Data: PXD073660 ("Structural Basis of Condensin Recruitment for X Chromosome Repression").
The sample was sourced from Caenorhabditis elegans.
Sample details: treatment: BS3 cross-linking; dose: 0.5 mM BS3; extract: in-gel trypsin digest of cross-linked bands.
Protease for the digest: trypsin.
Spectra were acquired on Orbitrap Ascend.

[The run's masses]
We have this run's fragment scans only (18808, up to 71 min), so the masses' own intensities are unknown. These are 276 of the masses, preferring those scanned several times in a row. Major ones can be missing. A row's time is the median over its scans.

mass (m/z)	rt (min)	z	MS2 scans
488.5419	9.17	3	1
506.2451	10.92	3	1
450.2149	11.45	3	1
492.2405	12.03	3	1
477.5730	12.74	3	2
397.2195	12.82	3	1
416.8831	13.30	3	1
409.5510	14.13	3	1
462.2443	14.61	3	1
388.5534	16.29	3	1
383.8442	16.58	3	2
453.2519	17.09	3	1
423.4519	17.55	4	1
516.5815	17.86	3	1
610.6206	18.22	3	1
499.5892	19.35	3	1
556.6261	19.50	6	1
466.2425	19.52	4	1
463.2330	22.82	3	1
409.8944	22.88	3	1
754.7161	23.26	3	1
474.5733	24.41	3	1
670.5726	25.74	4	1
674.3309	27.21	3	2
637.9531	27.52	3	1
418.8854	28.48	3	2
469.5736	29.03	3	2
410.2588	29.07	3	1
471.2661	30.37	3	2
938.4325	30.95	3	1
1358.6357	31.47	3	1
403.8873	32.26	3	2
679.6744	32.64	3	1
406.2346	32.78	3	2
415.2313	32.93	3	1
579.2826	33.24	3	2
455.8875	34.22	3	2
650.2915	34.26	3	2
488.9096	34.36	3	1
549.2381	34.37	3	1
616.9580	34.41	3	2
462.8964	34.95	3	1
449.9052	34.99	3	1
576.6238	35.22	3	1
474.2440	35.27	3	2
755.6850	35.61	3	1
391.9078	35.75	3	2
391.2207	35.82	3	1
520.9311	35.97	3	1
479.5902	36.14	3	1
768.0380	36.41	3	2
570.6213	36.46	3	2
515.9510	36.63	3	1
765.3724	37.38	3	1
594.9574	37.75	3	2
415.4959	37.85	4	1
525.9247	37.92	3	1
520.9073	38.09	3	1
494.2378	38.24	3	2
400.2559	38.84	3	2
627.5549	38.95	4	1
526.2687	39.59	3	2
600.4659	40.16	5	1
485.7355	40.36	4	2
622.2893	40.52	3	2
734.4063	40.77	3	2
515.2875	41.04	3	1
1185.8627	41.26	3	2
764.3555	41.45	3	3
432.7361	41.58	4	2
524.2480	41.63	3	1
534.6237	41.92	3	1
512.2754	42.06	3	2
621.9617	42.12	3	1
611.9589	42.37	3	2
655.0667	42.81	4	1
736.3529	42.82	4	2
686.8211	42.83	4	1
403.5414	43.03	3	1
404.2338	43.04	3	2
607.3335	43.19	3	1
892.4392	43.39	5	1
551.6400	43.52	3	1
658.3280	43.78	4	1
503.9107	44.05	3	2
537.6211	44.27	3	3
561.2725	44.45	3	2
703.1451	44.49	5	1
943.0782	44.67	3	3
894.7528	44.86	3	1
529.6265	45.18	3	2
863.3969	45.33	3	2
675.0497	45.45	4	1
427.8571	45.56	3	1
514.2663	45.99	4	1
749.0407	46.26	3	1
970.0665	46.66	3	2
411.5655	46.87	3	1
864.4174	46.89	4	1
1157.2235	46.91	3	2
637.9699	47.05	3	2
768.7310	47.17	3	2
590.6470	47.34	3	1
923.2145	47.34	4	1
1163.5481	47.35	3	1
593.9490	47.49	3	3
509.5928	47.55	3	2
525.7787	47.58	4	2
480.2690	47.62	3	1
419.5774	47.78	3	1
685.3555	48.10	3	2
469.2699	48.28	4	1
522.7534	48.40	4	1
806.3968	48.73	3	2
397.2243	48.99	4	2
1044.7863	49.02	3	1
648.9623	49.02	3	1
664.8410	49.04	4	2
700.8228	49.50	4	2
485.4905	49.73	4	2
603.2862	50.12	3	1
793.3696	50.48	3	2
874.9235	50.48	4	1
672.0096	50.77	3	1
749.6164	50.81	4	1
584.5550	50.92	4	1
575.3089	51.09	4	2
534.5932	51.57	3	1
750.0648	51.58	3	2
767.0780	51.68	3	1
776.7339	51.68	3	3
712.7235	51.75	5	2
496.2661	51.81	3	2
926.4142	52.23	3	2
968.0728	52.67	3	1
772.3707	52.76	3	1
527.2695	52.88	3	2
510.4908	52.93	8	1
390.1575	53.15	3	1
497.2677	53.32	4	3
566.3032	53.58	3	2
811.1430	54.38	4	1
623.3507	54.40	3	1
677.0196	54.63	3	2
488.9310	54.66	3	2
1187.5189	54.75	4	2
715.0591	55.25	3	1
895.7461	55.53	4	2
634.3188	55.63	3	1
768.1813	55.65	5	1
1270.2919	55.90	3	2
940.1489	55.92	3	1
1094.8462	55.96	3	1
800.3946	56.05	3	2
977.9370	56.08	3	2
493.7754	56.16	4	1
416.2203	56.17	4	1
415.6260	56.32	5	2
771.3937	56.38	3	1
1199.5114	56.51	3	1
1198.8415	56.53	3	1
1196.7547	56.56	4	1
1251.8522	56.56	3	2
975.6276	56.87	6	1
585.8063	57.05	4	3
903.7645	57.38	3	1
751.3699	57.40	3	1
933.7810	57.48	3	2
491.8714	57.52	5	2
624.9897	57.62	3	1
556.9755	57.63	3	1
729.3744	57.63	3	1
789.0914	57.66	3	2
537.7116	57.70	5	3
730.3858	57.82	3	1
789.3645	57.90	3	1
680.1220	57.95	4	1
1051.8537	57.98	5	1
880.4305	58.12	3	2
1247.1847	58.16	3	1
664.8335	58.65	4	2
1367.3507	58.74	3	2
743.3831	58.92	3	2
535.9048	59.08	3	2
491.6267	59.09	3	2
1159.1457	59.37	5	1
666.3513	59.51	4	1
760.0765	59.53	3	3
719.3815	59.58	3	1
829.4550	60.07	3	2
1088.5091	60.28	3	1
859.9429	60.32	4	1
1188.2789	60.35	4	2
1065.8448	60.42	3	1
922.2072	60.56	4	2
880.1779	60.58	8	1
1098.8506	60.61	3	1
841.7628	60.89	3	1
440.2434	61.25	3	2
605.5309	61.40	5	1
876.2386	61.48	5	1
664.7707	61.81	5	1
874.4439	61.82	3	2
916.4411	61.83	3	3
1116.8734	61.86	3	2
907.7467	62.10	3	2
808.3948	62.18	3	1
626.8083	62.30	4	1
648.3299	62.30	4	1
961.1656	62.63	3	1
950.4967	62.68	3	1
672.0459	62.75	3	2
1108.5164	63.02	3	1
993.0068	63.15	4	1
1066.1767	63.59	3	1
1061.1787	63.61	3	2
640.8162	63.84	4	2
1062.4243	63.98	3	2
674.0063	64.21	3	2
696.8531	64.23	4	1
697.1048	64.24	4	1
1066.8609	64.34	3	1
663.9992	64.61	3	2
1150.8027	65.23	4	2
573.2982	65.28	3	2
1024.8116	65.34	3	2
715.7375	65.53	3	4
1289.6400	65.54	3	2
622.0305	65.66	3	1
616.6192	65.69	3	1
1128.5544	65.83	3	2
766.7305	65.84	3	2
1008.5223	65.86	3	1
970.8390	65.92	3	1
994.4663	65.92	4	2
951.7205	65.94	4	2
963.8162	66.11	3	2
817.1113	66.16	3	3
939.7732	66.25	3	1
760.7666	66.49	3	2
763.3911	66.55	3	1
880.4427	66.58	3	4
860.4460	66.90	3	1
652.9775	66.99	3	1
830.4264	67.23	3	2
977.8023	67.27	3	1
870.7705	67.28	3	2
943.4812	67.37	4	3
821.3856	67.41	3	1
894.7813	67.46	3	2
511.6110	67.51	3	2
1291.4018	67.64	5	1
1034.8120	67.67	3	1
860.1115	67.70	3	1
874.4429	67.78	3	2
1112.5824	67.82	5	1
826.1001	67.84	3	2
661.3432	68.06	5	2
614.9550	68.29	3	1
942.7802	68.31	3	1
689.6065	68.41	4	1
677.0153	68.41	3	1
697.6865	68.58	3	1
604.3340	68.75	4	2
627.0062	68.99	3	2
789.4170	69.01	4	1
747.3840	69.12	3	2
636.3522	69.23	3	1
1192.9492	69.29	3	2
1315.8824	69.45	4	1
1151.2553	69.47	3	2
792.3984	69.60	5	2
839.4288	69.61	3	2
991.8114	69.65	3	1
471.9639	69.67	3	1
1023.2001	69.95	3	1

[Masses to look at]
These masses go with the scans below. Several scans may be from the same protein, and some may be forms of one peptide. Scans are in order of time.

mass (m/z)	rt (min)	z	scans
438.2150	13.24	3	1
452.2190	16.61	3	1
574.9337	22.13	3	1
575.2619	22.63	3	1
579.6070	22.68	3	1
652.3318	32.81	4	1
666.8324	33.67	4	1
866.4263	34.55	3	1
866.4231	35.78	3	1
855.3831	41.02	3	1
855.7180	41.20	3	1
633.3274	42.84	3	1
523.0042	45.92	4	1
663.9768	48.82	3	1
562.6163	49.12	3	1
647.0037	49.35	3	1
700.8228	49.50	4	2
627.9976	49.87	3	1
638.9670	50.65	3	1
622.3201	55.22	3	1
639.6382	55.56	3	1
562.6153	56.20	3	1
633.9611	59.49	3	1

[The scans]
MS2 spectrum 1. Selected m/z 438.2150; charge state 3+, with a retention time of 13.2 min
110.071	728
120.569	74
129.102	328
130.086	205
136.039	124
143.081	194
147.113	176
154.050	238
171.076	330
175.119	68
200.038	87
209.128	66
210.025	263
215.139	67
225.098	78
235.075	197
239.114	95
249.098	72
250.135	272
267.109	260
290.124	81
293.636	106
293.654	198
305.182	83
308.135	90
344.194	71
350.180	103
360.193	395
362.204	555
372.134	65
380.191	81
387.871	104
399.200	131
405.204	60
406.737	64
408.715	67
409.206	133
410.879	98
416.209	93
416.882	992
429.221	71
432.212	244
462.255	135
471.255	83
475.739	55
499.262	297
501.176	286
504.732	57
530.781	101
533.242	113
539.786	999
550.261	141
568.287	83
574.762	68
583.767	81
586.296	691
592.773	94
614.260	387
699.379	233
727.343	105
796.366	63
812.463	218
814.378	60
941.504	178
Proposed sequence: SM[+15.9949]HELISHGGTK [almost certain, 99%]
From: Mitotic chromosome and X-chromosome-associated protein mix-1 (mix-1, Q09591)
Peak identities:
| m/z | ion |
|---|---|
| 539.786 | y10++ |
| 416.882 | precursor-CH4SO+++ |
| 110.071 | imm(H) |
| 586.296 | y6 |
| 362.204 | y4 |
| 360.193 | y10+++ |
| 614.260 | b5 |
| 171.076 | b2-CH4SO |
| 129.102 | y1-H2O |
| 499.262 | y5 |
| 501.176 | b4 |
| 250.135 | y5++ |
| 267.109 | int HE |
| 432.212 | precursor-H2O+++ |
| 699.379 | y7 |
| 812.463 | y8 |
| 130.086 | y1-NH3 |
| 293.654 | y6++ |
| 235.075 | b2 |
| 941.504 | y9 |
| 147.113 | y1 |
| 550.261 | b5-CH4SO |
| 462.255 | y9-H2O++ |
| 409.206 | y11+++ |
| 533.242 | b10++ |
| 727.343 | b6 |
| 530.781 | y10-H2O++ |
| 239.114 | int HE-CO |
| 308.135 | b3-CH4SO |
| 568.287 | y6-H2O |
| 471.255 | y9++ |
| 305.182 | y3 |
| 583.767 | b11++ |
| 380.191 | int HEL |
| 225.098 | int SH |
| 249.098 | int HE-H2O |
| 344.194 | y4-H2O |
| 574.762 | b11-H2O++ |
| 372.134 | b3 |
| 406.737 | y8++ |
| 796.366 | b7-H2O |
| 814.378 | b7 |
| 504.732 | b9++ |

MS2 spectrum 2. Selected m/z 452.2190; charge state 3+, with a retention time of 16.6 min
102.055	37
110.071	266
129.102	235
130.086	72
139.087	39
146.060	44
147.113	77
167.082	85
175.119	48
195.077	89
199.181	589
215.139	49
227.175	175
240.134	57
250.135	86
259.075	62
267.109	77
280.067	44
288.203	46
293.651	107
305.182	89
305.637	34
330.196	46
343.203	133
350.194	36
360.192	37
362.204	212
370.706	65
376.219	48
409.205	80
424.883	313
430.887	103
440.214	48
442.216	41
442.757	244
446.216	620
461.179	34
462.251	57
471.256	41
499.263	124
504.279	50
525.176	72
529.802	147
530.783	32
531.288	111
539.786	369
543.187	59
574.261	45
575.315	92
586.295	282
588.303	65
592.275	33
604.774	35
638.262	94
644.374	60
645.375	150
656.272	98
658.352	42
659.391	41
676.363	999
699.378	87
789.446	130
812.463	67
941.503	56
Relative to scan 1, the neutral mass is about 42.01 Da heavier. The peaks in common include scan 1's y6++, y7, y8, y9, y9++, y10++, y10+++ and y11+++. Moved by the same mass, divided by the ion's charge: scan 1's b4 to 543.187, b5 to 656.272, b11++ to 604.774.
Proposed sequence: [+42.0106]-SM[+15.9949]HELISHGGTK [highly likely, 85%]
From: Mitotic chromosome and X-chromosome-associated protein mix-1 (mix-1, Q09591)
Peak identities:
| m/z | ion |
|---|---|
| 446.216 | precursor-H2O+++ |
| 539.786 | y10++ |
| 586.295 | y6 |
| 110.071 | imm(H) |
| 129.102 | y1-H2O |
| 362.204 | y4 |
| 499.263 | y5 |
| 293.651 | y6++ |
| 430.887 | precursor-CH4SO+++ |
| 656.272 | b5 |
| 638.262 | b5-H2O |
| 305.182 | y3 |
| 699.378 | y7 |
| 250.135 | y5++ |
| 409.205 | y11+++ |
| 147.113 | y1 |
| 525.176 | b4-H2O |
| 130.086 | y1-NH3 |
| 812.463 | y8 |
| 259.075 | b2-H2O |
| 543.187 | b4 |
| 462.251 | y9-H2O++ |
| 941.503 | y9 |
| 471.256 | y9++ |
| 360.192 | y10+++ |
| 102.055 | a1 |
| 350.194 | y7++ |
| 604.774 | b11++ |
| 592.275 | b5-CH4SO |
| 530.783 | y10-H2O++ |

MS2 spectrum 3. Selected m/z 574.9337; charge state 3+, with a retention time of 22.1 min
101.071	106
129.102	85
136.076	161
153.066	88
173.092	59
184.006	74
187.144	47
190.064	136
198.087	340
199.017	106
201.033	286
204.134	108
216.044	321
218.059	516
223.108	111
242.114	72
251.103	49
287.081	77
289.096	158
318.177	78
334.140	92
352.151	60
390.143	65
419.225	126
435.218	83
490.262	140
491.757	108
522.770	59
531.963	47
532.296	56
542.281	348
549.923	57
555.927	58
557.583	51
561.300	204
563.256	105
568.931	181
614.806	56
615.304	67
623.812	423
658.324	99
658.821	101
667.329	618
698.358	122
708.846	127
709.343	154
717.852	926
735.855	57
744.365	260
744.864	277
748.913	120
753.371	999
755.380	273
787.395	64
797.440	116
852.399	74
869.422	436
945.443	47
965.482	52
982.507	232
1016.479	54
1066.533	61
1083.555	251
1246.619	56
Proposed sequence: GC[+57.0215]ATSYTLNGHAATNGK [almost certain, 99%]
From: Mitotic chromosome and X-chromosome-associated protein mix-1 (mix-1, Q09591)
Peak identities:
| m/z | ion |
|---|---|
| 753.371 | y15++ |
| 717.852 | y14++ |
| 667.329 | y13++ |
| 218.059 | b2 |
| 869.422 | y9 |
| 623.812 | y12++ |
| 542.281 | y11++ |
| 744.864 | y15-NH3++ |
| 755.380 | y8 |
| 744.365 | y15-H2O++ |
| 1083.555 | y11 |
| 982.507 | y10 |
| 561.300 | y6 |
| 568.931 | precursor-H2O+++ |
| 136.076 | imm(Y) |
| 289.096 | b3 |
| 709.343 | y14-NH3++ |
| 490.262 | y5 |
| 190.064 | a2 |
| 708.846 | y14-H2O++ |
| 419.225 | y4 |
| 698.358 | y7 |
| 223.108 | int SY-CO |
| 491.757 | y10++ |
| 204.134 | y2 |
| 658.821 | y13-NH3++ |
| 658.324 | y13-H2O++ |
| 334.140 | int TSY-H2O |
| 129.102 | y1-H2O |
| 435.218 | y9++ |
| 318.177 | y3 |
| 852.399 | y9-NH3 |
| 615.304 | y12-NH3++ |
| 390.143 | b4 |
| 1066.533 | y11-NH3 |
| 352.151 | int TSY |
| 173.092 | int AT |
| 555.927 | y16+++ |
| 614.806 | y12-H2O++ |
| 1246.619 | y12 |
| 965.482 | y10-NH3 |
| 251.103 | int SY |

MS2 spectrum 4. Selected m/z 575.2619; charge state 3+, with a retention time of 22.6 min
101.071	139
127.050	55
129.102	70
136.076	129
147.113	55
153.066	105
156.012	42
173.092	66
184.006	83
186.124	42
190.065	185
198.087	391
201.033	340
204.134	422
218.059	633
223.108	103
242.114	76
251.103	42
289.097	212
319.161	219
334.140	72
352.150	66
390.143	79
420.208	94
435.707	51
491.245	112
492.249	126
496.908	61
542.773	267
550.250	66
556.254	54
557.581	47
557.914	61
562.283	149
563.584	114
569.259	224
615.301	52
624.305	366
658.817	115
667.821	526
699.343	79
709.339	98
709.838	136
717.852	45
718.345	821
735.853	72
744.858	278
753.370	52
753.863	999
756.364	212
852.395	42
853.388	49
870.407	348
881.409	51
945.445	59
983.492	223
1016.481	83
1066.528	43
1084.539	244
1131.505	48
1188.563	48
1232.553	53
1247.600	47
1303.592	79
Relative to scan 3, this peptide measures about 0.98 Da heavier. Shared peaks include that scan's b2, b3, b4 and y2. Shifted by that mass: scan 3's y3 to 319.161, y4 to 420.208, y5 to 491.245, y6 to 562.283, y7 to 699.343.
Proposed sequence: GC[+57.0215]ATSYTLNGHAATN[+0.9840]GK [almost certain, 99%]
From: Mitotic chromosome and X-chromosome-associated protein mix-1 (mix-1, Q09591)
Peak identities:
| m/z | ion |
|---|---|
| 753.863 | y15++ |
| 718.345 | y14++ |
| 218.059 | b2 |
| 667.821 | y13++ |
| 204.134 | y2 |
| 624.305 | y12++ |
| 870.407 | y9 |
| 744.858 | y15-H2O++ |
| 542.773 | y11++ |
| 1084.539 | y11 |
| 569.259 | precursor-H2O+++ |
| 983.492 | y10 |
| 319.161 | y3 |
| 756.364 | y8 |
| 289.097 | b3 |
| 190.065 | a2 |
| 562.283 | y6 |
| 709.838 | y14-NH3++ |
| 136.076 | imm(Y) |
| 492.249 | y10++ |
| 658.817 | y13-H2O++ |
| 491.245 | y5 |
| 223.108 | int SY-CO |
| 709.339 | y14-H2O++ |
| 420.208 | y4 |
| 699.343 | y7 |
| 390.143 | b4 |
| 334.140 | int TSY-H2O |
| 129.102 | y1-H2O |
| 352.150 | int TSY |
| 173.092 | int AT |
| 147.113 | y1 |
| 556.254 | y16+++ |
| 615.301 | y12-H2O++ |
| 435.707 | y9++ |
| 853.388 | y9-NH3 |
| 1247.600 | y12 |
| 1066.528 | y11-H2O |
| 186.124 | y2-H2O |
| 251.103 | int SY |
| 852.395 | y9-H2O |

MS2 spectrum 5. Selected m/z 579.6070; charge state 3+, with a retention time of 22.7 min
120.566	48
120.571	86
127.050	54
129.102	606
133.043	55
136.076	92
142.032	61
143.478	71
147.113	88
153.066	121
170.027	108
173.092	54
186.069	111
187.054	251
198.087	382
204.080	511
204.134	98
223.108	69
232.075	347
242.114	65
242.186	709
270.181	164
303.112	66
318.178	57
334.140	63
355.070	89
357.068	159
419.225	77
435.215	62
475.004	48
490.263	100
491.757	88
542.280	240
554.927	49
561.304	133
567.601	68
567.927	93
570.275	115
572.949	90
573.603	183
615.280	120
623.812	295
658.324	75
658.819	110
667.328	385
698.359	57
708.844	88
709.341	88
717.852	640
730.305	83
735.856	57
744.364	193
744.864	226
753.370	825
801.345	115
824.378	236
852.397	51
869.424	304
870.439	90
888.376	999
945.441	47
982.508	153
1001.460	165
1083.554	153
Relative to scan 3, the neutral mass is about 14.02 Da heavier. Recurring here: that scan's y10, y10++, y11, y11++, y12++, y13++, y14++ and y15++. Shifted by that mass: scan 3's b2 to 232.075, b3 to 303.112.
Proposed sequence: GC[+71.0371]ATSYTLNGHAATNGK [more likely than not, 75%]
From: Mitotic chromosome and X-chromosome-associated protein mix-1 (mix-1, Q09591), if the peptide is right
Peak identities:
| m/z | ion |
|---|---|
| 753.370 | y15++ |
| 717.852 | y14++ |
| 129.102 | y1-H2O |
| 204.080 | a2 |
| 667.328 | y13++ |
| 232.075 | b2 |
| 869.424 | y9 |
| 623.812 | y12++ |
| 542.280 | y11++ |
| 744.864 | y15-NH3++ |
| 744.364 | y15-H2O++ |
| 573.603 | precursor-H2O+++ |
| 982.508 | y10 |
| 1083.554 | y11 |
| 561.304 | y6 |
| 658.819 | y13-NH3++ |
| 490.263 | y5 |
| 204.134 | y2 |
| 136.076 | imm(Y) |
| 709.341 | y14-NH3++ |
| 491.757 | y10++ |
| 147.113 | y1 |
| 708.844 | y14-H2O++ |
| 419.225 | y4 |
| 658.324 | y13-H2O++ |
| 303.112 | b3 |
| 435.215 | y9++ |
| 318.178 | y3 |
| 698.359 | y7 |
| 173.092 | int AT |
| 852.397 | y9-NH3 |

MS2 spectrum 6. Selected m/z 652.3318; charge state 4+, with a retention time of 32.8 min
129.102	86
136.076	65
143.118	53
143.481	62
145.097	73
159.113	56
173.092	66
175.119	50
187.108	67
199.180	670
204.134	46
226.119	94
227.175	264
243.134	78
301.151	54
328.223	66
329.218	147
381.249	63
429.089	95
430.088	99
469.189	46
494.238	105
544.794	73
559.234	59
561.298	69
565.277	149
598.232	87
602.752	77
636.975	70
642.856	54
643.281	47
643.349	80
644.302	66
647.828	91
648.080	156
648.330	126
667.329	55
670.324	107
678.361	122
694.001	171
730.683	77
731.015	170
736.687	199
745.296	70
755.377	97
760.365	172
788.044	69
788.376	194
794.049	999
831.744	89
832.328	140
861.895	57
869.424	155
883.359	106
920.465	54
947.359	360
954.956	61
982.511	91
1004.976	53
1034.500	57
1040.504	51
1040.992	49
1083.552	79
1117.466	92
Against scan 3, this peptide measures about 883.52 Da heavier. Recurring here: scan 3's y2, y6, y8, y9, y10, y11 and y13++.
Proposed sequence: IITAQATGKGC[+57.0215]ATSYTLNGHAATNGK [almost certain, 99%]
From: Mitotic chromosome and X-chromosome-associated protein mix-1 (mix-1, Q09591)
Peak identities:
| m/z | ion |
|---|---|
| 794.049 | y24+++ |
| 199.180 | a2 |
| 227.175 | b2 |
| 736.687 | y22+++ |
| 760.365 | y23+++ |
| 694.001 | y21+++ |
| 648.080 | precursor-NH3++++ |
| 869.424 | y9 |
| 648.330 | precursor-NH3++++ 13C |
| 670.324 | y20+++ |
| 755.377 | y8 |
| 647.828 | precursor-H2O++++ |
| 982.511 | y10 |
| 831.744 | y25+++ |
| 129.102 | y1-H2O |
| 1083.552 | y11 |
| 145.097 | int TA-CO |
| 561.298 | y6 |
| 187.108 | y2-NH3 |
| 173.092 | int TA |
| 328.223 | b3 |
| 136.076 | imm(Y) |
| 381.249 | b4-H2O |
| 861.895 | y17++ |
| 667.329 | y13++ |
| 301.151 | y3-NH3 |
| 1004.976 | y20++ |
| 1040.504 | y21++ |
| 204.134 | y2 |

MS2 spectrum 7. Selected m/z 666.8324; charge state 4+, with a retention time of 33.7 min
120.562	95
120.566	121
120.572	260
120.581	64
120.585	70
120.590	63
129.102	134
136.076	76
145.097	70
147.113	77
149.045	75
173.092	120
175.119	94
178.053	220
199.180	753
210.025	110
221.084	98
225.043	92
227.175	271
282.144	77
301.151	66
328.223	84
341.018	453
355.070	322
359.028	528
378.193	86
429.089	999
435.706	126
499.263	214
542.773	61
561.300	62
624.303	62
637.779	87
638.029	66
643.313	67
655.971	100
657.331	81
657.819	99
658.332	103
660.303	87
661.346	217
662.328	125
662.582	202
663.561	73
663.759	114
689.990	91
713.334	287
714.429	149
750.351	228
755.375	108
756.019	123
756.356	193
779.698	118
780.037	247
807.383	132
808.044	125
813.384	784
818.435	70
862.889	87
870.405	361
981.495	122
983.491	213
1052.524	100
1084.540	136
Proposed sequence: IITAQATGK[+58.0055]GC[+57.0215]ATSYTLNGHAATNGK [less likely, 30%]
From: Mitotic chromosome and X-chromosome-associated protein mix-1 (mix-1, Q09591), if the peptide is right
Peak identities:
| m/z | ion |
|---|---|
| 813.384 | y24+++ |
| 199.180 | a2 |
| 713.334 | y21+++ |
| 227.175 | b2 |
| 780.037 | y23+++ 13C |
| 662.582 | precursor-NH3++++ |
| 756.356 | y22+++ 13C |
| 129.102 | y1-H2O |
| 662.328 | precursor-H2O++++ |
| 756.019 | y22+++ |
| 779.698 | y23+++ |
| 755.375 | y8 |
| 658.332 | y13-H2O++ |
| 655.971 | y19+++ |
| 1052.524 | b20++ |
| 657.819 | b13-NH3++ |
| 378.193 | y8++ |
| 328.223 | b3 |
| 657.331 | b13-H2O++ |
| 147.113 | y1 |
| 136.076 | imm(Y) |
| 301.151 | y3-NH3 |
| 561.300 | y6 |

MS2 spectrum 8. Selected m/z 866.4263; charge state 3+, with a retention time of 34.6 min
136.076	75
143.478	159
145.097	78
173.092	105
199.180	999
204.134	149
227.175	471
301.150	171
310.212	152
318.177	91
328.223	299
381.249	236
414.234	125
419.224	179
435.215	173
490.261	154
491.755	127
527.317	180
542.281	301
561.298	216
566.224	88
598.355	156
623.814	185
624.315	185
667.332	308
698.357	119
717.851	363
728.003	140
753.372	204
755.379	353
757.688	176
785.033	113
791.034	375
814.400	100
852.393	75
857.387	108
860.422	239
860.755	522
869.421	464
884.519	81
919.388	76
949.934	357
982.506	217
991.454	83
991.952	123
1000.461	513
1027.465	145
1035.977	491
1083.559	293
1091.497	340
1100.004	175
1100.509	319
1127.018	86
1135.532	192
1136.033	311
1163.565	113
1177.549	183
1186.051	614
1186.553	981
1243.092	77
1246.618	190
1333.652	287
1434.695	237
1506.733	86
Relative to scan 6, the neutral mass is about 9.04 Da lighter. Shared peaks include scan 6's b3, y2, y6, y8, y9, y10, y11 and y13++. Shifted by that mass, divided by the ion's charge: that scan's y20++ to 1000.461, y21++ to 1035.977, y24+++ to 791.034.
Proposed sequence: IITAQATGKGC[+47.9847]ATSYTLNGHAATNGK [highly likely, 85%]
From: Mitotic chromosome and X-chromosome-associated protein mix-1 (mix-1, Q09591)
Peak identities:
| m/z | ion |
|---|---|
| 199.180 | a2 |
| 1186.553 | y24++ 13C |
| 1186.051 | y24++ |
| 860.755 | precursor-NH3+++ |
| 1000.461 | y20++ |
| 1035.977 | y21++ |
| 227.175 | b2 |
| 869.421 | y9 |
| 791.034 | y24+++ |
| 717.851 | y14++ |
| 949.934 | y19++ |
| 755.379 | y8 |
| 1091.497 | y22-NH3++ |
| 1100.509 | y22++ 13C |
| 1136.033 | y23++ 13C |
| 667.332 | y13++ |
| 542.281 | y11++ |
| 328.223 | b3 |
| 1083.559 | y11 |
| 1333.652 | y13 |
| 860.422 | precursor-H2O+++ |
| 1434.695 | y14 |
| 381.249 | b4-H2O |
| 982.506 | y10 |
| 561.298 | y6 |
| 753.372 | y15++ |
| 1135.532 | y23++ |
| 1246.618 | y12 |
| 624.315 | y12++ 13C |
| 623.814 | y12++ |
| 527.317 | b5 |
| 419.224 | y4 |
| 1100.004 | y22++ |
| 435.215 | y9++ |
| 301.150 | y3-NH3 |
| 598.355 | b6 |
| 490.261 | y5 |
| 310.212 | b3-H2O |
| 204.134 | y2 |
| 1027.465 | y21-NH3++ |
| 491.755 | y10++ |
| 414.234 | int ITAQ |
| 991.952 | y20-NH3++ |
| 698.357 | y7 |
| 1163.565 | b12 |
| 173.092 | int TA |
| 318.177 | y3 |
| 1127.018 | y23-NH3++ |
| 991.454 | y20-H2O++ |
| 884.519 | b9 |
| 145.097 | int TA-CO |
| 852.393 | y9-NH3 |
| 136.076 | imm(Y) |

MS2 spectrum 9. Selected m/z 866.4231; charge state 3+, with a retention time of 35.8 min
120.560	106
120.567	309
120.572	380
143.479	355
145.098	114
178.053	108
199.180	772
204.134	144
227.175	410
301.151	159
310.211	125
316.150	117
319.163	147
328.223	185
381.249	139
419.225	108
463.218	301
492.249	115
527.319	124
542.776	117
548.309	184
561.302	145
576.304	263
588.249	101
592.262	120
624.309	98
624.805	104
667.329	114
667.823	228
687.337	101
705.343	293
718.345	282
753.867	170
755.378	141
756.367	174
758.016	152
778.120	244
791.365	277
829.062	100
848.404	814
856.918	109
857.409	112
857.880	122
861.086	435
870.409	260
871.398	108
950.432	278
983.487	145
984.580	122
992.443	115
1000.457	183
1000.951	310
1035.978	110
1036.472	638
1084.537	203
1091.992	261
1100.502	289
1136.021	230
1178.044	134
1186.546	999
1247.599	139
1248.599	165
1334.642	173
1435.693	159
Proposed sequence: IITAQATGKGC[+47.9847]ATSYTLNGHAATNGK [less likely, 35%]
From: Mitotic chromosome and X-chromosome-associated protein mix-1 (mix-1, Q09591), if the peptide is right
Peak identities:
| m/z | ion |
|---|---|
| 199.180 | a2 |
| 227.175 | b2 |
| 1000.951 | y20++ 13C |
| 667.823 | b14-NH3++ |
| 328.223 | b3 |
| 1000.457 | y20++ |
| 1248.599 | b13-NH3 13C |
| 301.151 | y3-NH3 |
| 561.302 | y6 |
| 204.134 | y2 |
| 755.378 | y8 |
| 381.249 | b4-H2O |
| 1247.599 | b13-NH3 |
| 310.211 | b3-H2O |
| 527.319 | b5 |
| 492.249 | int YTLN |
| 667.329 | y13++ |
| 1035.978 | y21++ |
| 419.225 | y4 |

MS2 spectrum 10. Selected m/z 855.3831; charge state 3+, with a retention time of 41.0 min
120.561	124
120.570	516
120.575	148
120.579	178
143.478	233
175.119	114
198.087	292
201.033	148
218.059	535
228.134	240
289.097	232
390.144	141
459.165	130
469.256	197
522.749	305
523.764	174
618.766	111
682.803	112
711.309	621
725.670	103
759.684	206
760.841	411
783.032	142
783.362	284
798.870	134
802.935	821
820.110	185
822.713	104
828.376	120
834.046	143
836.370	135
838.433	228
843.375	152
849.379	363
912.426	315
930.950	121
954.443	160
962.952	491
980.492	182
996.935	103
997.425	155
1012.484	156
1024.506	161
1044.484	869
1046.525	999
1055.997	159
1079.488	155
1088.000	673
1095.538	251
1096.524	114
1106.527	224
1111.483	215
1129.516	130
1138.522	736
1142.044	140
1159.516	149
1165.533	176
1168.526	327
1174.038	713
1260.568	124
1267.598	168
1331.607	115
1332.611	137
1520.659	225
Against scan 4, the neutral mass is about 840.36 Da heavier. Shared peaks include scan 4's b2, b3 and b4. Moved by the same mass, divided by the ion's charge: scan 4's y2 to 1044.484 (y8 here), y3 to 1159.516 (y9 here), y4 to 1260.568 (y10 here), y5 to 1331.607 (y11 here), y10++ to 912.426 (y16++ here).
Proposed sequence: GC[+57.0215]ATSYTLNGHAATN[+0.9840]GKM[+15.9949]QDFFR [almost certain, 98%]
From: Mitotic chromosome and X-chromosome-associated protein mix-1 (mix-1, Q09591)
Peak identities:
| m/z | ion |
|---|---|
| 1044.484 | y8 |
| 1138.522 | y20++ |
| 1174.038 | y21++ |
| 1088.000 | y19++ |
| 218.059 | b2 |
| 962.952 | y17++ |
| 849.379 | precursor-H2O+++ |
| 912.426 | y16++ |
| 522.749 | y8++ |
| 783.362 | y21+++ 13C |
| 228.134 | int LN |
| 289.097 | b3 |
| 1106.527 | y20-CH4SO++ |
| 469.256 | y3 |
| 980.492 | y8-CH4SO |
| 1165.533 | y21-NH3++ |
| 1267.598 | y11-CH4SO |
| 954.443 | y17-NH3++ |
| 1055.997 | y19-CH4SO++ |
| 1079.488 | y19-NH3++ |
| 1159.516 | y9 |
| 834.046 | precursor-CH4SO+++ |
| 783.032 | y21+++ |
| 390.144 | b4 |
| 1142.044 | y21-CH4SO++ |
| 1332.611 | y11 13C |
| 836.370 | y22+++ |
| 798.870 | y14++ |
| 1129.516 | y20-H2O++ |
| 459.165 | b5-H2O |
| 1260.568 | y10 |
| 930.950 | y17-CH4SO++ |
| 1331.607 | y11 |
| 175.119 | y1 |

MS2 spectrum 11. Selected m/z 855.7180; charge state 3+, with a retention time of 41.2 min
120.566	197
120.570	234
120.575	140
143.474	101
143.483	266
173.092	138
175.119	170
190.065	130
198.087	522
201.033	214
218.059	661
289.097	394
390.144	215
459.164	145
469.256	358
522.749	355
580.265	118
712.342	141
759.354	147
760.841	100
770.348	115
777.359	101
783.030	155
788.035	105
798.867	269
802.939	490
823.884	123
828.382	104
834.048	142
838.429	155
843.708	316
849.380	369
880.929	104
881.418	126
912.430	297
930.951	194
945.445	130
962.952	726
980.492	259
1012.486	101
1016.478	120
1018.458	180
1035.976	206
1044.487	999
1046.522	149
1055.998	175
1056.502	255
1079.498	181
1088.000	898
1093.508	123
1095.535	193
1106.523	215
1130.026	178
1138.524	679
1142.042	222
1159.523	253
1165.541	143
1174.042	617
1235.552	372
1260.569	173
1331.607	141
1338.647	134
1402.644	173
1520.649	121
Proposed sequence: GC[+57.0215]ATSYTLNGHAATN[+0.9840]GKM[+15.9949]QDFFR picked at isotope +1 [more likely than not, 80%]
From: Mitotic chromosome and X-chromosome-associated protein mix-1 (mix-1, Q09591), if the peptide is right
Peak identities:
| m/z | ion |
|---|---|
| 1044.487 | y8 |
| 1088.000 | y19++ |
| 962.952 | y17++ |
| 1138.524 | y20++ |
| 218.059 | b2 |
| 1174.042 | y21++ |
| 289.097 | b3 |
| 849.380 | precursor-H2O+++ |
| 469.256 | y3 |
| 522.749 | y8++ |
| 912.430 | y16++ |
| 798.867 | y14++ |
| 980.492 | y8-CH4SO |
| 1056.502 | y19-CH4SO++ 13C |
| 1159.523 | y9 |
| 1142.042 | y21-CH4SO++ |
| 390.144 | b4 |
| 1106.523 | y20-CH4SO++ |
| 1035.976 | y18-NH3++ |
| 930.951 | y17-CH4SO++ |
| 1055.998 | y19-CH4SO++ |
| 1260.569 | y10 |
| 1402.644 | y12 |
| 175.119 | y1 |
| 783.030 | y21+++ |
| 759.354 | y20+++ |
| 459.164 | b5-H2O |
| 1165.541 | y21-NH3++ |
| 834.048 | precursor-CH4SO+++ |
| 712.342 | y5 |
| 1331.607 | y11 |
| 173.092 | int AT |
| 1338.647 | y12-CH4SO |
| 190.065 | a2 |
| 1520.649 | b15 |
| 580.265 | y9++ |
| 770.348 | y13++ |

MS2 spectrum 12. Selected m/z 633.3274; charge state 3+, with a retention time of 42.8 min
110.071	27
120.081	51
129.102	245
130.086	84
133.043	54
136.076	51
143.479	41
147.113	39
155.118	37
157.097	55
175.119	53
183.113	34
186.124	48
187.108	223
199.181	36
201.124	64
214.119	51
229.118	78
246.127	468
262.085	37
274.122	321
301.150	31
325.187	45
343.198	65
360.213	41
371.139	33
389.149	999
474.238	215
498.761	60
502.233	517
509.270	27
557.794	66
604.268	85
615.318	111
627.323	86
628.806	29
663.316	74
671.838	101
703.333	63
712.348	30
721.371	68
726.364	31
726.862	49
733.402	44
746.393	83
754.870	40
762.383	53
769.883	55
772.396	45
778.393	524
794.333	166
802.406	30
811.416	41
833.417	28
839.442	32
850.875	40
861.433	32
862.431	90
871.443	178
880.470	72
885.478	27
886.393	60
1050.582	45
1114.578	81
Proposed sequence: unidentified

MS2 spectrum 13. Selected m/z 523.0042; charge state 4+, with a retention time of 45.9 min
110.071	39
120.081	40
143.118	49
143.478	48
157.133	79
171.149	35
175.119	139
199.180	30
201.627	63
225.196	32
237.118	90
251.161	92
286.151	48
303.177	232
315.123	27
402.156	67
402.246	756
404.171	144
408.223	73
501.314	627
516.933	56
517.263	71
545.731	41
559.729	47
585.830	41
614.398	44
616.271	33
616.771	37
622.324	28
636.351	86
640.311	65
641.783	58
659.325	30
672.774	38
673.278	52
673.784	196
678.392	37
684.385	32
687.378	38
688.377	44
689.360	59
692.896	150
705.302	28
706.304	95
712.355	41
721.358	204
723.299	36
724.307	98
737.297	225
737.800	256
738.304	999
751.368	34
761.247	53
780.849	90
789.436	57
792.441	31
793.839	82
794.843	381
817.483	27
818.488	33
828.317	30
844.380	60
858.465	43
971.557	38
Proposed sequence: RC[+57.0215]SPFGM[+15.9949]EHLDEIVVQR [almost certain, 99%]
From: Mitotic chromosome and X-chromosome-associated protein mix-1 (mix-1, Q09591)
Peak identities:
| m/z | ion |
|---|---|
| 738.304 | b12++ |
| 402.246 | y3 |
| 501.314 | y4 |
| 794.843 | b13++ |
| 303.177 | y2 |
| 721.358 | y12++ |
| 673.784 | b11++ |
| 404.171 | b3 |
| 175.119 | y1 |
| 251.161 | y4++ |
| 201.627 | y3++ |
| 844.380 | b14++ |
| 689.360 | y12-CH4SO++ |
| 286.151 | y2-NH3 |
| 559.729 | b9++ |
| 614.398 | y5 |
| 858.465 | y7 |
| 712.355 | y12-H2O++ |
| 120.081 | imm(F) |
| 110.071 | imm(H) |
| 971.557 | y8 |
| 616.771 | b10++ 13C |
| 616.271 | b10++ |

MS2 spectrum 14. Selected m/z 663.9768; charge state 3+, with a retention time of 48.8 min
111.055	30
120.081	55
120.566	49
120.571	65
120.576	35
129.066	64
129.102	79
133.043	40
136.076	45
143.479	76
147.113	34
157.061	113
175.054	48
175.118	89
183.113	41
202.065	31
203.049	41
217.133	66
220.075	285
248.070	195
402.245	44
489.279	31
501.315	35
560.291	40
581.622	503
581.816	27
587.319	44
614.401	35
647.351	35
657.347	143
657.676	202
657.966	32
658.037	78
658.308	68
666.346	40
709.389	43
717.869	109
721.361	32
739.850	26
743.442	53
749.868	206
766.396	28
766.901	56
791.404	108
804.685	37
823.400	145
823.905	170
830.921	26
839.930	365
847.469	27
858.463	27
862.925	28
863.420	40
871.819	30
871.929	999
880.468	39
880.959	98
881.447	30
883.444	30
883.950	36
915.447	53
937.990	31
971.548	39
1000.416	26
Relative to scan 13, the neutral mass is about 99.08 Da lighter. Recurring here: that scan's y1, y3, y4, y5, y7 and y8.
Proposed sequence: C[+57.0215]SPFGM[+15.9949]EH[+57.0215]LDEIVVQR [about even, 55%] / C[+57.0215]SPFGM[+15.9949]E[+57.0215]HLDEIVVQR [less likely, 20%]
From: Mitotic chromosome and X-chromosome-associated protein mix-1 (mix-1, Q09591), if the peptide is right
Peak identities (best match):
| m/z | ion |
|---|---|
| 871.929 | y14++ |
| 581.622 | y14+++ |
| 839.930 | y14-CH4SO++ |
| 220.075 | a2 |
| 749.868 | y12++ |
| 248.070 | b2 |
| 823.905 | y13++ 13C |
| 823.400 | y13++ |
| 717.869 | y12-CH4SO++ |
| 791.404 | y13-CH4SO++ |
| 175.118 | y1 |
| 658.308 | precursor-NH3+++ |
| 120.081 | imm(F) |
| 743.442 | y6 |
| 915.447 | y15++ |
| 402.245 | y3 |
| 863.420 | y14-NH3++ |
| 133.043 | a1 |
| 971.548 | y8 |
| 883.950 | y15-CH4SO++ 13C |
| 501.315 | y4 |
| 614.401 | y5 |
| 657.966 | precursor-H2O+++ |
| 721.361 | y11++ |
| 883.444 | y15-CH4SO++ |
| 862.925 | y14-H2O++ |
| 858.463 | y7 |

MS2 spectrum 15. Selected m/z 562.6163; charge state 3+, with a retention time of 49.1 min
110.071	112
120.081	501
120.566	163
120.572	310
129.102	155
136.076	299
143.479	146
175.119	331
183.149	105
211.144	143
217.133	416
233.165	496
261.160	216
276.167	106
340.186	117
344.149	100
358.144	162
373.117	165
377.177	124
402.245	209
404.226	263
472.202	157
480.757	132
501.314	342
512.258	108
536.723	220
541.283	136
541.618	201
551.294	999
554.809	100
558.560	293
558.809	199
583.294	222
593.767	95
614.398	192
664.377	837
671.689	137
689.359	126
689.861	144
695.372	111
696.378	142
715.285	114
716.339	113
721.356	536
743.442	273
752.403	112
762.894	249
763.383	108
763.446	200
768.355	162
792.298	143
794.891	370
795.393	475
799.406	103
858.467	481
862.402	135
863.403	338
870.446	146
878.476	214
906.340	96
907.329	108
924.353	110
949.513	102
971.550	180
Against scan 13, the neutral mass is about 403.16 Da lighter. Recurring here: that scan's y1, y3, y4, y5, y7, y8 and y12++. Moved by the same mass, divided by the ion's charge: scan 13's b9++ to 358.144 (b6++ here), b11++ to 472.202 (b8++ here), b12++ to 536.723 (b9++ here).
Proposed sequence: PFGM[+15.9949]EHLDEIVVQR [almost certain, 99%]
From: Mitotic chromosome and X-chromosome-associated protein mix-1 (mix-1, Q09591)
Peak identities:
| m/z | ion |
|---|---|
| 721.356 | y12++ |
| 120.081 | imm(F) |
| 858.467 | y7 |
| 795.393 | y13++ 13C |
| 217.133 | a2 |
| 794.891 | y13++ |
| 501.314 | y4 |
| 175.119 | y1 |
| 743.442 | y6 |
| 762.894 | y13-CH4SO++ |
| 536.723 | b9++ |
| 402.245 | y3 |
| 541.618 | precursor-CH4SO+++ 13C |
| 614.398 | y5 |
| 971.550 | y8 |
| 358.144 | b6++ |
| 472.202 | b8++ |
| 689.861 | y12-CH4SO++ 13C |
| 541.283 | precursor-CH4SO+++ |
| 689.359 | y12-CH4SO++ |
| 715.285 | b6 |
| 110.071 | imm(H) |
| 554.809 | y9++ |

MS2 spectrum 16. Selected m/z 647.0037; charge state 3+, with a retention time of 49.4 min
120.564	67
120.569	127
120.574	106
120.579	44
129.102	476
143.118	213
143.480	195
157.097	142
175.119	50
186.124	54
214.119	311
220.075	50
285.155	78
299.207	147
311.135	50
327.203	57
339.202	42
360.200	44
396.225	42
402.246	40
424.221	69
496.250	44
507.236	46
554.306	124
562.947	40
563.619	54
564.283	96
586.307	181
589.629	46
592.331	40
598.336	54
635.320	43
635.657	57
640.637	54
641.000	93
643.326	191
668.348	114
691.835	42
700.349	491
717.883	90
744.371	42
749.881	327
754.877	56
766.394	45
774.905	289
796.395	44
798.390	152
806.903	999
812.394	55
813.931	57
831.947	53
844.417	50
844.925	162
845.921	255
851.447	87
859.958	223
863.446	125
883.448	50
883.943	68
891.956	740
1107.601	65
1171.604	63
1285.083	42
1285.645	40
Proposed sequence: GVGLNVNNPH[+57.0215]FLIM[+15.9949]QGR [more likely than not, 70%]
From: Mitotic chromosome and X-chromosome-associated protein mix-1 (mix-1, Q09591), if the peptide is right
Peak identities:
| m/z | ion |
|---|---|
| 806.903 | y13++ |
| 891.956 | y15++ |
| 700.349 | y11++ |
| 129.102 | a2 |
| 749.881 | y12++ |
| 214.119 | b3 |
| 774.905 | y13-CH4SO++ |
| 845.921 | b15-NH3++ |
| 859.958 | y15-CH4SO++ |
| 643.326 | y10++ |
| 586.307 | y9++ |
| 798.390 | y13-NH3++ |
| 299.207 | a4 |
| 157.097 | b2 |
| 863.446 | y14++ |
| 554.306 | y9-CH4SO++ |
| 668.348 | y11-CH4SO++ |
| 641.000 | precursor-H2O+++ |
| 717.883 | y12-CH4SO++ |
| 285.155 | int GLN |
| 424.221 | b5-NH3 |
| 883.943 | y15-NH3++ 13C |
| 1107.601 | y9-CH4SO |
| 1171.604 | y9 |
| 327.203 | b4 |
| 186.124 | a3 |
| 883.448 | y15-NH3++ |
| 175.119 | y1 |
| 507.236 | y4 |
| 360.200 | y3 |
| 691.835 | y11-NH3++ |
| 1285.645 | y10 |

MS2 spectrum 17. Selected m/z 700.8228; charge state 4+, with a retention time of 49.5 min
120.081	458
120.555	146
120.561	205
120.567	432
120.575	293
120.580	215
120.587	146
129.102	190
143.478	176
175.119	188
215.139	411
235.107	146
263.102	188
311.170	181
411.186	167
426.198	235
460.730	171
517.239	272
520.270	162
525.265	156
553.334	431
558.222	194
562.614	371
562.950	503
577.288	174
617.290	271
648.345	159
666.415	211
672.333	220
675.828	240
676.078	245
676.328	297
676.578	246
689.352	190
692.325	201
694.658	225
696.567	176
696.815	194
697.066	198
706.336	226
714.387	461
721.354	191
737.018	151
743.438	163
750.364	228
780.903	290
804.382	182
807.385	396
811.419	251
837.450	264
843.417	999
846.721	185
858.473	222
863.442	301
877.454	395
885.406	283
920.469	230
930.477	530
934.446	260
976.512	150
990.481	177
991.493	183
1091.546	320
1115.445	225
Proposed sequence: FDNTDKRC[+47.9847]SPFGM[+15.9949]EHLDEIVVQR [less likely, 35%]
From: Mitotic chromosome and X-chromosome-associated protein mix-1 (mix-1, Q09591), if the peptide is right
Peak identities:
| m/z | ion |
|---|---|
| 843.417 | y14++ |
| 562.950 | y14+++ 13C |
| 120.081 | imm(F) |
| 562.614 | y14+++ |
| 811.419 | y14-CH4SO++ |
| 1115.445 | b9 |
| 858.473 | y7 |
| 697.066 | precursor-NH3++++ 13C2 |
| 558.222 | b9++ |
| 696.815 | precursor-NH3++++ 13C |
| 721.354 | y12++ |
| 175.119 | y1 |
| 263.102 | b2 |
| 846.721 | y21+++ |
| 696.567 | precursor-NH3++++ |
| 743.438 | y6 |
| 235.107 | a2 |

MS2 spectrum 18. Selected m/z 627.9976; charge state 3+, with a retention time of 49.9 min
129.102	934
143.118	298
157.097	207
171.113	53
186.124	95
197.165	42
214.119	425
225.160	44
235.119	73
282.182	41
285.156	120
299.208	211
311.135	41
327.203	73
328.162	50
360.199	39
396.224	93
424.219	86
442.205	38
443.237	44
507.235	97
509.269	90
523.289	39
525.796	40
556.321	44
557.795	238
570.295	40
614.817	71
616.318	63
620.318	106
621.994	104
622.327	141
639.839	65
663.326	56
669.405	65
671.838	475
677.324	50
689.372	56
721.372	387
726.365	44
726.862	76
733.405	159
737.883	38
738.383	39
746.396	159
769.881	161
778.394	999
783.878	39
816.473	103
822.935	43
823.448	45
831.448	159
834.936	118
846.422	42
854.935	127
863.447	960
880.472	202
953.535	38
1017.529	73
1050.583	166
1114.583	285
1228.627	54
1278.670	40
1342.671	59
Proposed sequence: GVGLNVNNPHFLIM[+15.9949]QGR [almost certain, 99%]
From: Mitotic chromosome and X-chromosome-associated protein mix-1 (mix-1, Q09591)
Peak identities:
| m/z | ion |
|---|---|
| 778.394 | y13++ |
| 863.447 | y15++ |
| 129.102 | a2 |
| 671.838 | y11++ |
| 214.119 | b3 |
| 721.372 | y12++ |
| 143.118 | int GL-CO |
| 1114.583 | y9 |
| 557.795 | y9++ |
| 299.208 | a4 |
| 157.097 | b2 |
| 880.472 | y7 |
| 1050.583 | y9-CH4SO |
| 769.881 | y13-NH3++ |
| 831.448 | y15-CH4SO++ |
| 746.396 | y13-CH4SO++ |
| 733.405 | y6 |
| 622.327 | precursor-NH3+++ |
| 854.935 | y15-NH3++ |
| 285.156 | int GLN |
| 834.936 | y14++ |
| 620.318 | y5 |
| 621.994 | precursor-H2O+++ |
| 816.473 | y7-CH4SO |
| 507.235 | y4 |
| 186.124 | a3 |
| 509.269 | y8++ |
| 424.219 | b5-NH3 |
| 1017.529 | y8 |
| 327.203 | b4 |
| 235.119 | int PH |
| 614.817 | y10++ |
| 639.839 | y11-CH4SO++ |
| 669.405 | y6-CH4SO |
| 1342.671 | y11 |
| 689.372 | y12-CH4SO++ |
| 663.326 | y11-NH3++ |
| 1228.627 | y10 |
| 171.113 | int GL |
| 328.162 | int NVN |
| 556.321 | y5-CH4SO |
| 443.237 | y4-CH4SO |
| 1278.670 | y11-CH4SO |
| 525.796 | y9-CH4SO++ |
| 360.199 | y3 |
| 523.289 | b6-NH3 |
| 953.535 | y8-CH4SO |
| 442.205 | int NVNN |

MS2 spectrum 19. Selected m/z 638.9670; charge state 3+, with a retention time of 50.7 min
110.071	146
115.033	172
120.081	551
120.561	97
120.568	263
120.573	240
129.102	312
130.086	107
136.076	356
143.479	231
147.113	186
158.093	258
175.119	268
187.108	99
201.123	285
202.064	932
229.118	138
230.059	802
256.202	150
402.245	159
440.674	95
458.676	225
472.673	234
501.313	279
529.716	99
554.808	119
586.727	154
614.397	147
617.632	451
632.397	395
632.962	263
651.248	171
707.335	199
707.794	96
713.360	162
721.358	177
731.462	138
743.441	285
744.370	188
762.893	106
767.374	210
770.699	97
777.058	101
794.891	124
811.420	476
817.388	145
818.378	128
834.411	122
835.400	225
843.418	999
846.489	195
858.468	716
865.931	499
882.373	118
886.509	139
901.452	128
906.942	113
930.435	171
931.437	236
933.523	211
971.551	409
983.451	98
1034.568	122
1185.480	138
Relative to scan 13, this peptide measures about 174.11 Da lighter. Shared peaks include scan 13's y1, y3, y4, y5, y7, y8 and y12++. Shifted by that mass, divided by the ion's charge: scan 13's b3 to 230.059 (b2 here), b9++ to 472.673 (b8++ here), b11++ to 586.727 (b10++ here), b12++ to 651.248 (b11++ here), b13++ to 707.794 (b12++ here).
Proposed sequence: C[+57.0215]S[-18.0106]PFGM[+15.9949]EHLDEIVVQR [highly likely, 90%]
From: Mitotic chromosome and X-chromosome-associated protein mix-1 (mix-1, Q09591)
Peak identities:
| m/z | ion |
|---|---|
| 843.418 | y14++ |
| 202.064 | a2 |
| 230.059 | b2 |
| 858.468 | y7 |
| 120.081 | imm(F) |
| 811.420 | y14-CH4SO++ |
| 617.632 | precursor-CH4SO+++ |
| 971.551 | y8 |
| 201.123 | int LD-CO |
| 743.441 | y6 |
| 501.313 | y4 |
| 175.119 | y1 |
| 632.962 | precursor-H2O+++ |
| 158.093 | y1-NH3 |
| 472.673 | b8++ |
| 721.358 | y12++ |
| 651.248 | b11++ |
| 402.245 | y3 |
| 586.727 | b10++ |
| 614.397 | y5 |
| 110.071 | imm(H) |
| 229.118 | int LD |
| 794.891 | y13++ |
| 834.411 | y14-H2O++ |
| 554.808 | y9++ |
| 762.893 | y13-CH4SO++ |
| 707.794 | b12++ |

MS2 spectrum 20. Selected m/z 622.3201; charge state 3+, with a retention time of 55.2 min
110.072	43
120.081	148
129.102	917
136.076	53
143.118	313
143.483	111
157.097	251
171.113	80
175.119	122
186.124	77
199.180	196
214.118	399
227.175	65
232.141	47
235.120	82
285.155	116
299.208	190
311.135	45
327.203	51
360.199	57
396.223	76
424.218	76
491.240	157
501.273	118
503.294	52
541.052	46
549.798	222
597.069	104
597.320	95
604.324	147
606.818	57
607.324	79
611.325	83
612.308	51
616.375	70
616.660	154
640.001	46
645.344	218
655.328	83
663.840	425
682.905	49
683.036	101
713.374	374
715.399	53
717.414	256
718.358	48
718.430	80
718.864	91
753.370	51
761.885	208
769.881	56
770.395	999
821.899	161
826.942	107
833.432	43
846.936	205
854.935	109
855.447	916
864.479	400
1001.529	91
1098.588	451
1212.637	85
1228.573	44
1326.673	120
Proposed sequence: GVGLNVN[-17.0265]NP[+15.9949]HFLIMQGR [about even, 40%]
From: Mitotic chromosome and X-chromosome-associated protein mix-1 (mix-1, Q09591), if the peptide is right
Peak identities:
| m/z | ion |
|---|---|
| 129.102 | a2 |
| 864.479 | y7 |
| 214.118 | b3 |
| 717.414 | y6 |
| 157.097 | b2 |
| 299.208 | a4 |
| 491.240 | y4 |
| 120.081 | imm(F) |
| 604.324 | y5 |
| 175.119 | y1 |
| 501.273 | y8++ |
| 285.155 | int GLN |
| 854.935 | y15++ |
| 1001.529 | y8 |
| 186.124 | a3 |
| 424.218 | b5-NH3 |
| 360.199 | y3 |
| 769.881 | y13++ |
| 327.203 | b4 |
| 232.141 | y2 |
| 311.135 | int NVN[-17.0265] |
| 110.072 | imm(H) |

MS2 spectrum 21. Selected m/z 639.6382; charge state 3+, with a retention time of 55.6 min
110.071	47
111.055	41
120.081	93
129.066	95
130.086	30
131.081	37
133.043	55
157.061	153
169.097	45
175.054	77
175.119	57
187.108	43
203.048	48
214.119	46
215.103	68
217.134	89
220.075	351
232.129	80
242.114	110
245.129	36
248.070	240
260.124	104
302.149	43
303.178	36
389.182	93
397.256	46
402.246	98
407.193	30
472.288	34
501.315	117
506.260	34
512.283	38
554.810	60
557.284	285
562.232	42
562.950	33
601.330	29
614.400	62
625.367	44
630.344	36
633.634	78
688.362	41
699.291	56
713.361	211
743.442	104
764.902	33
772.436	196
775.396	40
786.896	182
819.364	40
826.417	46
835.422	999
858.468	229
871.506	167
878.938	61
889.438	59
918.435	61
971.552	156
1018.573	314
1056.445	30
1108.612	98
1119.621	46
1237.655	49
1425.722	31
Against scan 19, the neutral mass is about 2.01 Da heavier. The peaks in common include that scan's y1, y3, y4, y5, y6, y7, y8 and y9++.
Proposed sequence: C[+57.0215]SPFGMEHLDEIVVQR [almost certain, 99%]
From: Mitotic chromosome and X-chromosome-associated protein mix-1 (mix-1, Q09591)
Peak identities:
| m/z | ion |
|---|---|
| 835.422 | y14++ |
| 220.075 | a2 |
| 557.284 | y14+++ |
| 248.070 | b2 |
| 858.468 | y7 |
| 713.361 | y12++ |
| 786.896 | y13++ |
| 971.552 | y8 |
| 501.315 | y4 |
| 743.442 | y6 |
| 402.246 | y3 |
| 1108.612 | y9 |
| 120.081 | imm(F) |
| 389.182 | int SPFG |
| 217.134 | int PF-CO |
| 633.634 | precursor-H2O+++ |
| 614.400 | y5 |
| 878.938 | y15++ |
| 554.810 | y9++ |
| 175.119 | y1 |
| 699.291 | int PFGMEH |
| 133.043 | a1 |
| 1237.655 | y10 |
| 110.071 | imm(H) |
| 826.417 | y14-H2O++ |
| 302.149 | int PFG |
| 562.232 | int PFGME |
| 245.129 | int PF |
| 303.178 | y2 |
| 1425.722 | y12 |

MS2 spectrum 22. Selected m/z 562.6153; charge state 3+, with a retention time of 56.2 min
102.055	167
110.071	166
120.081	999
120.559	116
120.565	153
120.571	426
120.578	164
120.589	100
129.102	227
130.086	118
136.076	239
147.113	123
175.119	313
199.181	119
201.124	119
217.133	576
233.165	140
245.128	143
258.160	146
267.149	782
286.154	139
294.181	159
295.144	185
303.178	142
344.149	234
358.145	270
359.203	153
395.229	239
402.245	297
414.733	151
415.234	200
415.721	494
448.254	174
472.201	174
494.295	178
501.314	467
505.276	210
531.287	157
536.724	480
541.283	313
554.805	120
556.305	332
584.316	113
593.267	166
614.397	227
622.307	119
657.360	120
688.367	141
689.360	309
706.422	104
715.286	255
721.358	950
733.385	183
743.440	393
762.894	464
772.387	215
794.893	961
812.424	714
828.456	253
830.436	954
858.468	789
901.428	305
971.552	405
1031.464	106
Same precursor as scan 15, but 7 min later. Shared peaks include scan 15's y4, y5, y6, y7, y8, y9++, y12++ and y13++.
Proposed sequence: PFGM[+15.9949]EHLDEIVVQR [almost certain, 98%]
From: Mitotic chromosome and X-chromosome-associated protein mix-1 (mix-1, Q09591)
Peak identities:
| m/z | ion |
|---|---|
| 120.081 | imm(F) |
| 794.893 | y13++ |
| 721.358 | y12++ |
| 858.468 | y7 |
| 217.133 | a2 |
| 536.724 | b9++ |
| 501.314 | y4 |
| 762.894 | y13-CH4SO++ |
| 971.552 | y8 |
| 743.440 | y6 |
| 175.119 | y1 |
| 541.283 | precursor-CH4SO+++ |
| 689.360 | y12-CH4SO++ |
| 402.245 | y3 |
| 358.145 | b6++ |
| 715.286 | b6 |
| 614.397 | y5 |
| 472.201 | b8++ |
| 102.055 | imm(E) |
| 110.071 | imm(H) |
| 593.267 | b10++ |
| 245.128 | b2 |
| 303.178 | y2 |
| 286.154 | y2-NH3 |
| 554.805 | y9++ |

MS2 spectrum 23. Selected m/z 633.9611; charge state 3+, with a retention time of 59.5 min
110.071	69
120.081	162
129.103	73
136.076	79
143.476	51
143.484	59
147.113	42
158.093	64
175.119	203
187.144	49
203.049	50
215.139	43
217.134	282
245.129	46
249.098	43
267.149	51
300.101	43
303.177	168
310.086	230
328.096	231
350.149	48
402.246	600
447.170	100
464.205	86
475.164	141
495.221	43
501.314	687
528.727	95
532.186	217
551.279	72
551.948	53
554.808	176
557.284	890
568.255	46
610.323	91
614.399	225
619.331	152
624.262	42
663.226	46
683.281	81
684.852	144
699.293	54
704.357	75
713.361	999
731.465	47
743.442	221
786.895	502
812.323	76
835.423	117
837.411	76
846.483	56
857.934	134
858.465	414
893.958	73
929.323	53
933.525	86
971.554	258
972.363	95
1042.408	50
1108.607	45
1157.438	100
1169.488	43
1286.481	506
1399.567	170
Compared with scan 21, this peptide measures about 17.03 Da lighter. Recurring here: scan 21's y7, y8, y9, y9++, y12++, y13++, y14++ and y14+++.
Proposed sequence: C[+39.9949]SPFGMEHLDEIVVQR [more likely than not, 75%]
From: Mitotic chromosome and X-chromosome-associated protein mix-1 (mix-1, Q09591), if the peptide is right
Peak identities:
| m/z | ion |
|---|---|
| 713.361 | y12++ |
| 557.284 | y14+++ |
| 501.314 | y4 |
| 402.246 | y3 |
| 1286.481 | b11 |
| 786.895 | y13++ |
| 858.465 | y7 |
| 217.134 | int PF-CO |
| 971.554 | y8 |
| 328.096 | b3 |
| 310.086 | b3-H2O |
| 614.399 | y5 |
| 743.442 | y6 |
| 532.186 | b5 |
| 175.119 | y1 |
| 554.808 | y9++ |
| 1399.567 | b12 |
| 303.177 | y2 |
| 120.081 | imm(F) |
| 619.331 | y10++ |
| 684.852 | y11++ |
| 475.164 | b4 |
| 835.423 | y14++ |
| 447.170 | a4 |
| 1157.438 | b10 |
| 610.323 | y10-H2O++ |
| 704.357 | y12-H2O++ |
| 110.071 | imm(H) |
| 158.093 | y1-NH3 |
| 699.293 | int PFGMEH |
| 929.323 | b8 |
| 203.049 | a2 |
| 1042.408 | b9 |
| 245.129 | int PF |
| 663.226 | b6 |
| 1108.607 | y9 |
| 300.101 | a3 |
| 495.221 | int EHLD |

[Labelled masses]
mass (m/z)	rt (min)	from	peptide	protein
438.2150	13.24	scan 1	SM[+15.9949]HELISHGGTK	mix-1
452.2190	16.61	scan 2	[+42.0106]-SM[+15.9949]HELISHGGTK	mix-1
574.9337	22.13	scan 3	GC[+57.0215]ATSYTLNGHAATNGK	mix-1
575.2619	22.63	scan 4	GC[+57.0215]ATSYTLNGHAATN[+0.9840]GK	mix-1
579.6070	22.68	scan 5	GC[+71.0371]ATSYTLNGHAATNGK (uncertain)	mix-1, if the peptide is right
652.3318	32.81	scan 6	IITAQATGKGC[+57.0215]ATSYTLNGHAATNGK	mix-1
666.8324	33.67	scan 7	IITAQATGK[+58.0055]GC[+57.0215]ATSYTLNGHAATNGK (only a guess)	mix-1, if the peptide is right
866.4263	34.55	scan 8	IITAQATGKGC[+47.9847]ATSYTLNGHAATNGK	mix-1
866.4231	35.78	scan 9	IITAQATGKGC[+47.9847]ATSYTLNGHAATNGK (only a guess)	mix-1, if the peptide is right
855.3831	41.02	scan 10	GC[+57.0215]ATSYTLNGHAATN[+0.9840]GKM[+15.9949]QDFFR	mix-1
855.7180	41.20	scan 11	GC[+57.0215]ATSYTLNGHAATN[+0.9840]GKM[+15.9949]QDFFR picked at isotope +1 (uncertain)	mix-1, if the peptide is right
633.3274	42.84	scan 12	no label	-
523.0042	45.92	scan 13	RC[+57.0215]SPFGM[+15.9949]EHLDEIVVQR	mix-1
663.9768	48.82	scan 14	C[+57.0215]SPFGM[+15.9949]EH[+57.0215]LDEIVVQR (uncertain)	mix-1, if the peptide is right
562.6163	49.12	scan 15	PFGM[+15.9949]EHLDEIVVQR	mix-1
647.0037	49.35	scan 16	GVGLNVNNPH[+57.0215]FLIM[+15.9949]QGR (uncertain)	mix-1, if the peptide is right
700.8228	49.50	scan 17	FDNTDKRC[+47.9847]SPFGM[+15.9949]EHLDEIVVQR (only a guess)	mix-1, if the peptide is right
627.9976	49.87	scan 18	GVGLNVNNPHFLIM[+15.9949]QGR	mix-1
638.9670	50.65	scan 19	C[+57.0215]S[-18.0106]PFGM[+15.9949]EHLDEIVVQR	mix-1
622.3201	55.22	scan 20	GVGLNVN[-17.0265]NP[+15.9949]HFLIMQGR (only a guess)	mix-1, if the peptide is right
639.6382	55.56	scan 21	C[+57.0215]SPFGMEHLDEIVVQR	mix-1
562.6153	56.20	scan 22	PFGM[+15.9949]EHLDEIVVQR	mix-1
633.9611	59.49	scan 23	C[+39.9949]SPFGMEHLDEIVVQR (uncertain)	mix-1, if the peptide is right

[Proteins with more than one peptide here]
- Scans 1, 2, 3, 4, 6, 8, 10, 13, 15, 18, 19, 21 and 22: 8 peptides of Mitotic chromosome and X-chromosome-associated protein mix-1 (mix-1, Q09591). These scans cover residues 61-72 and 85-150 of its 1244 residues. Scans 5, 7, 9, 11, 14, 16, 17, 20 and 23 may belong here too.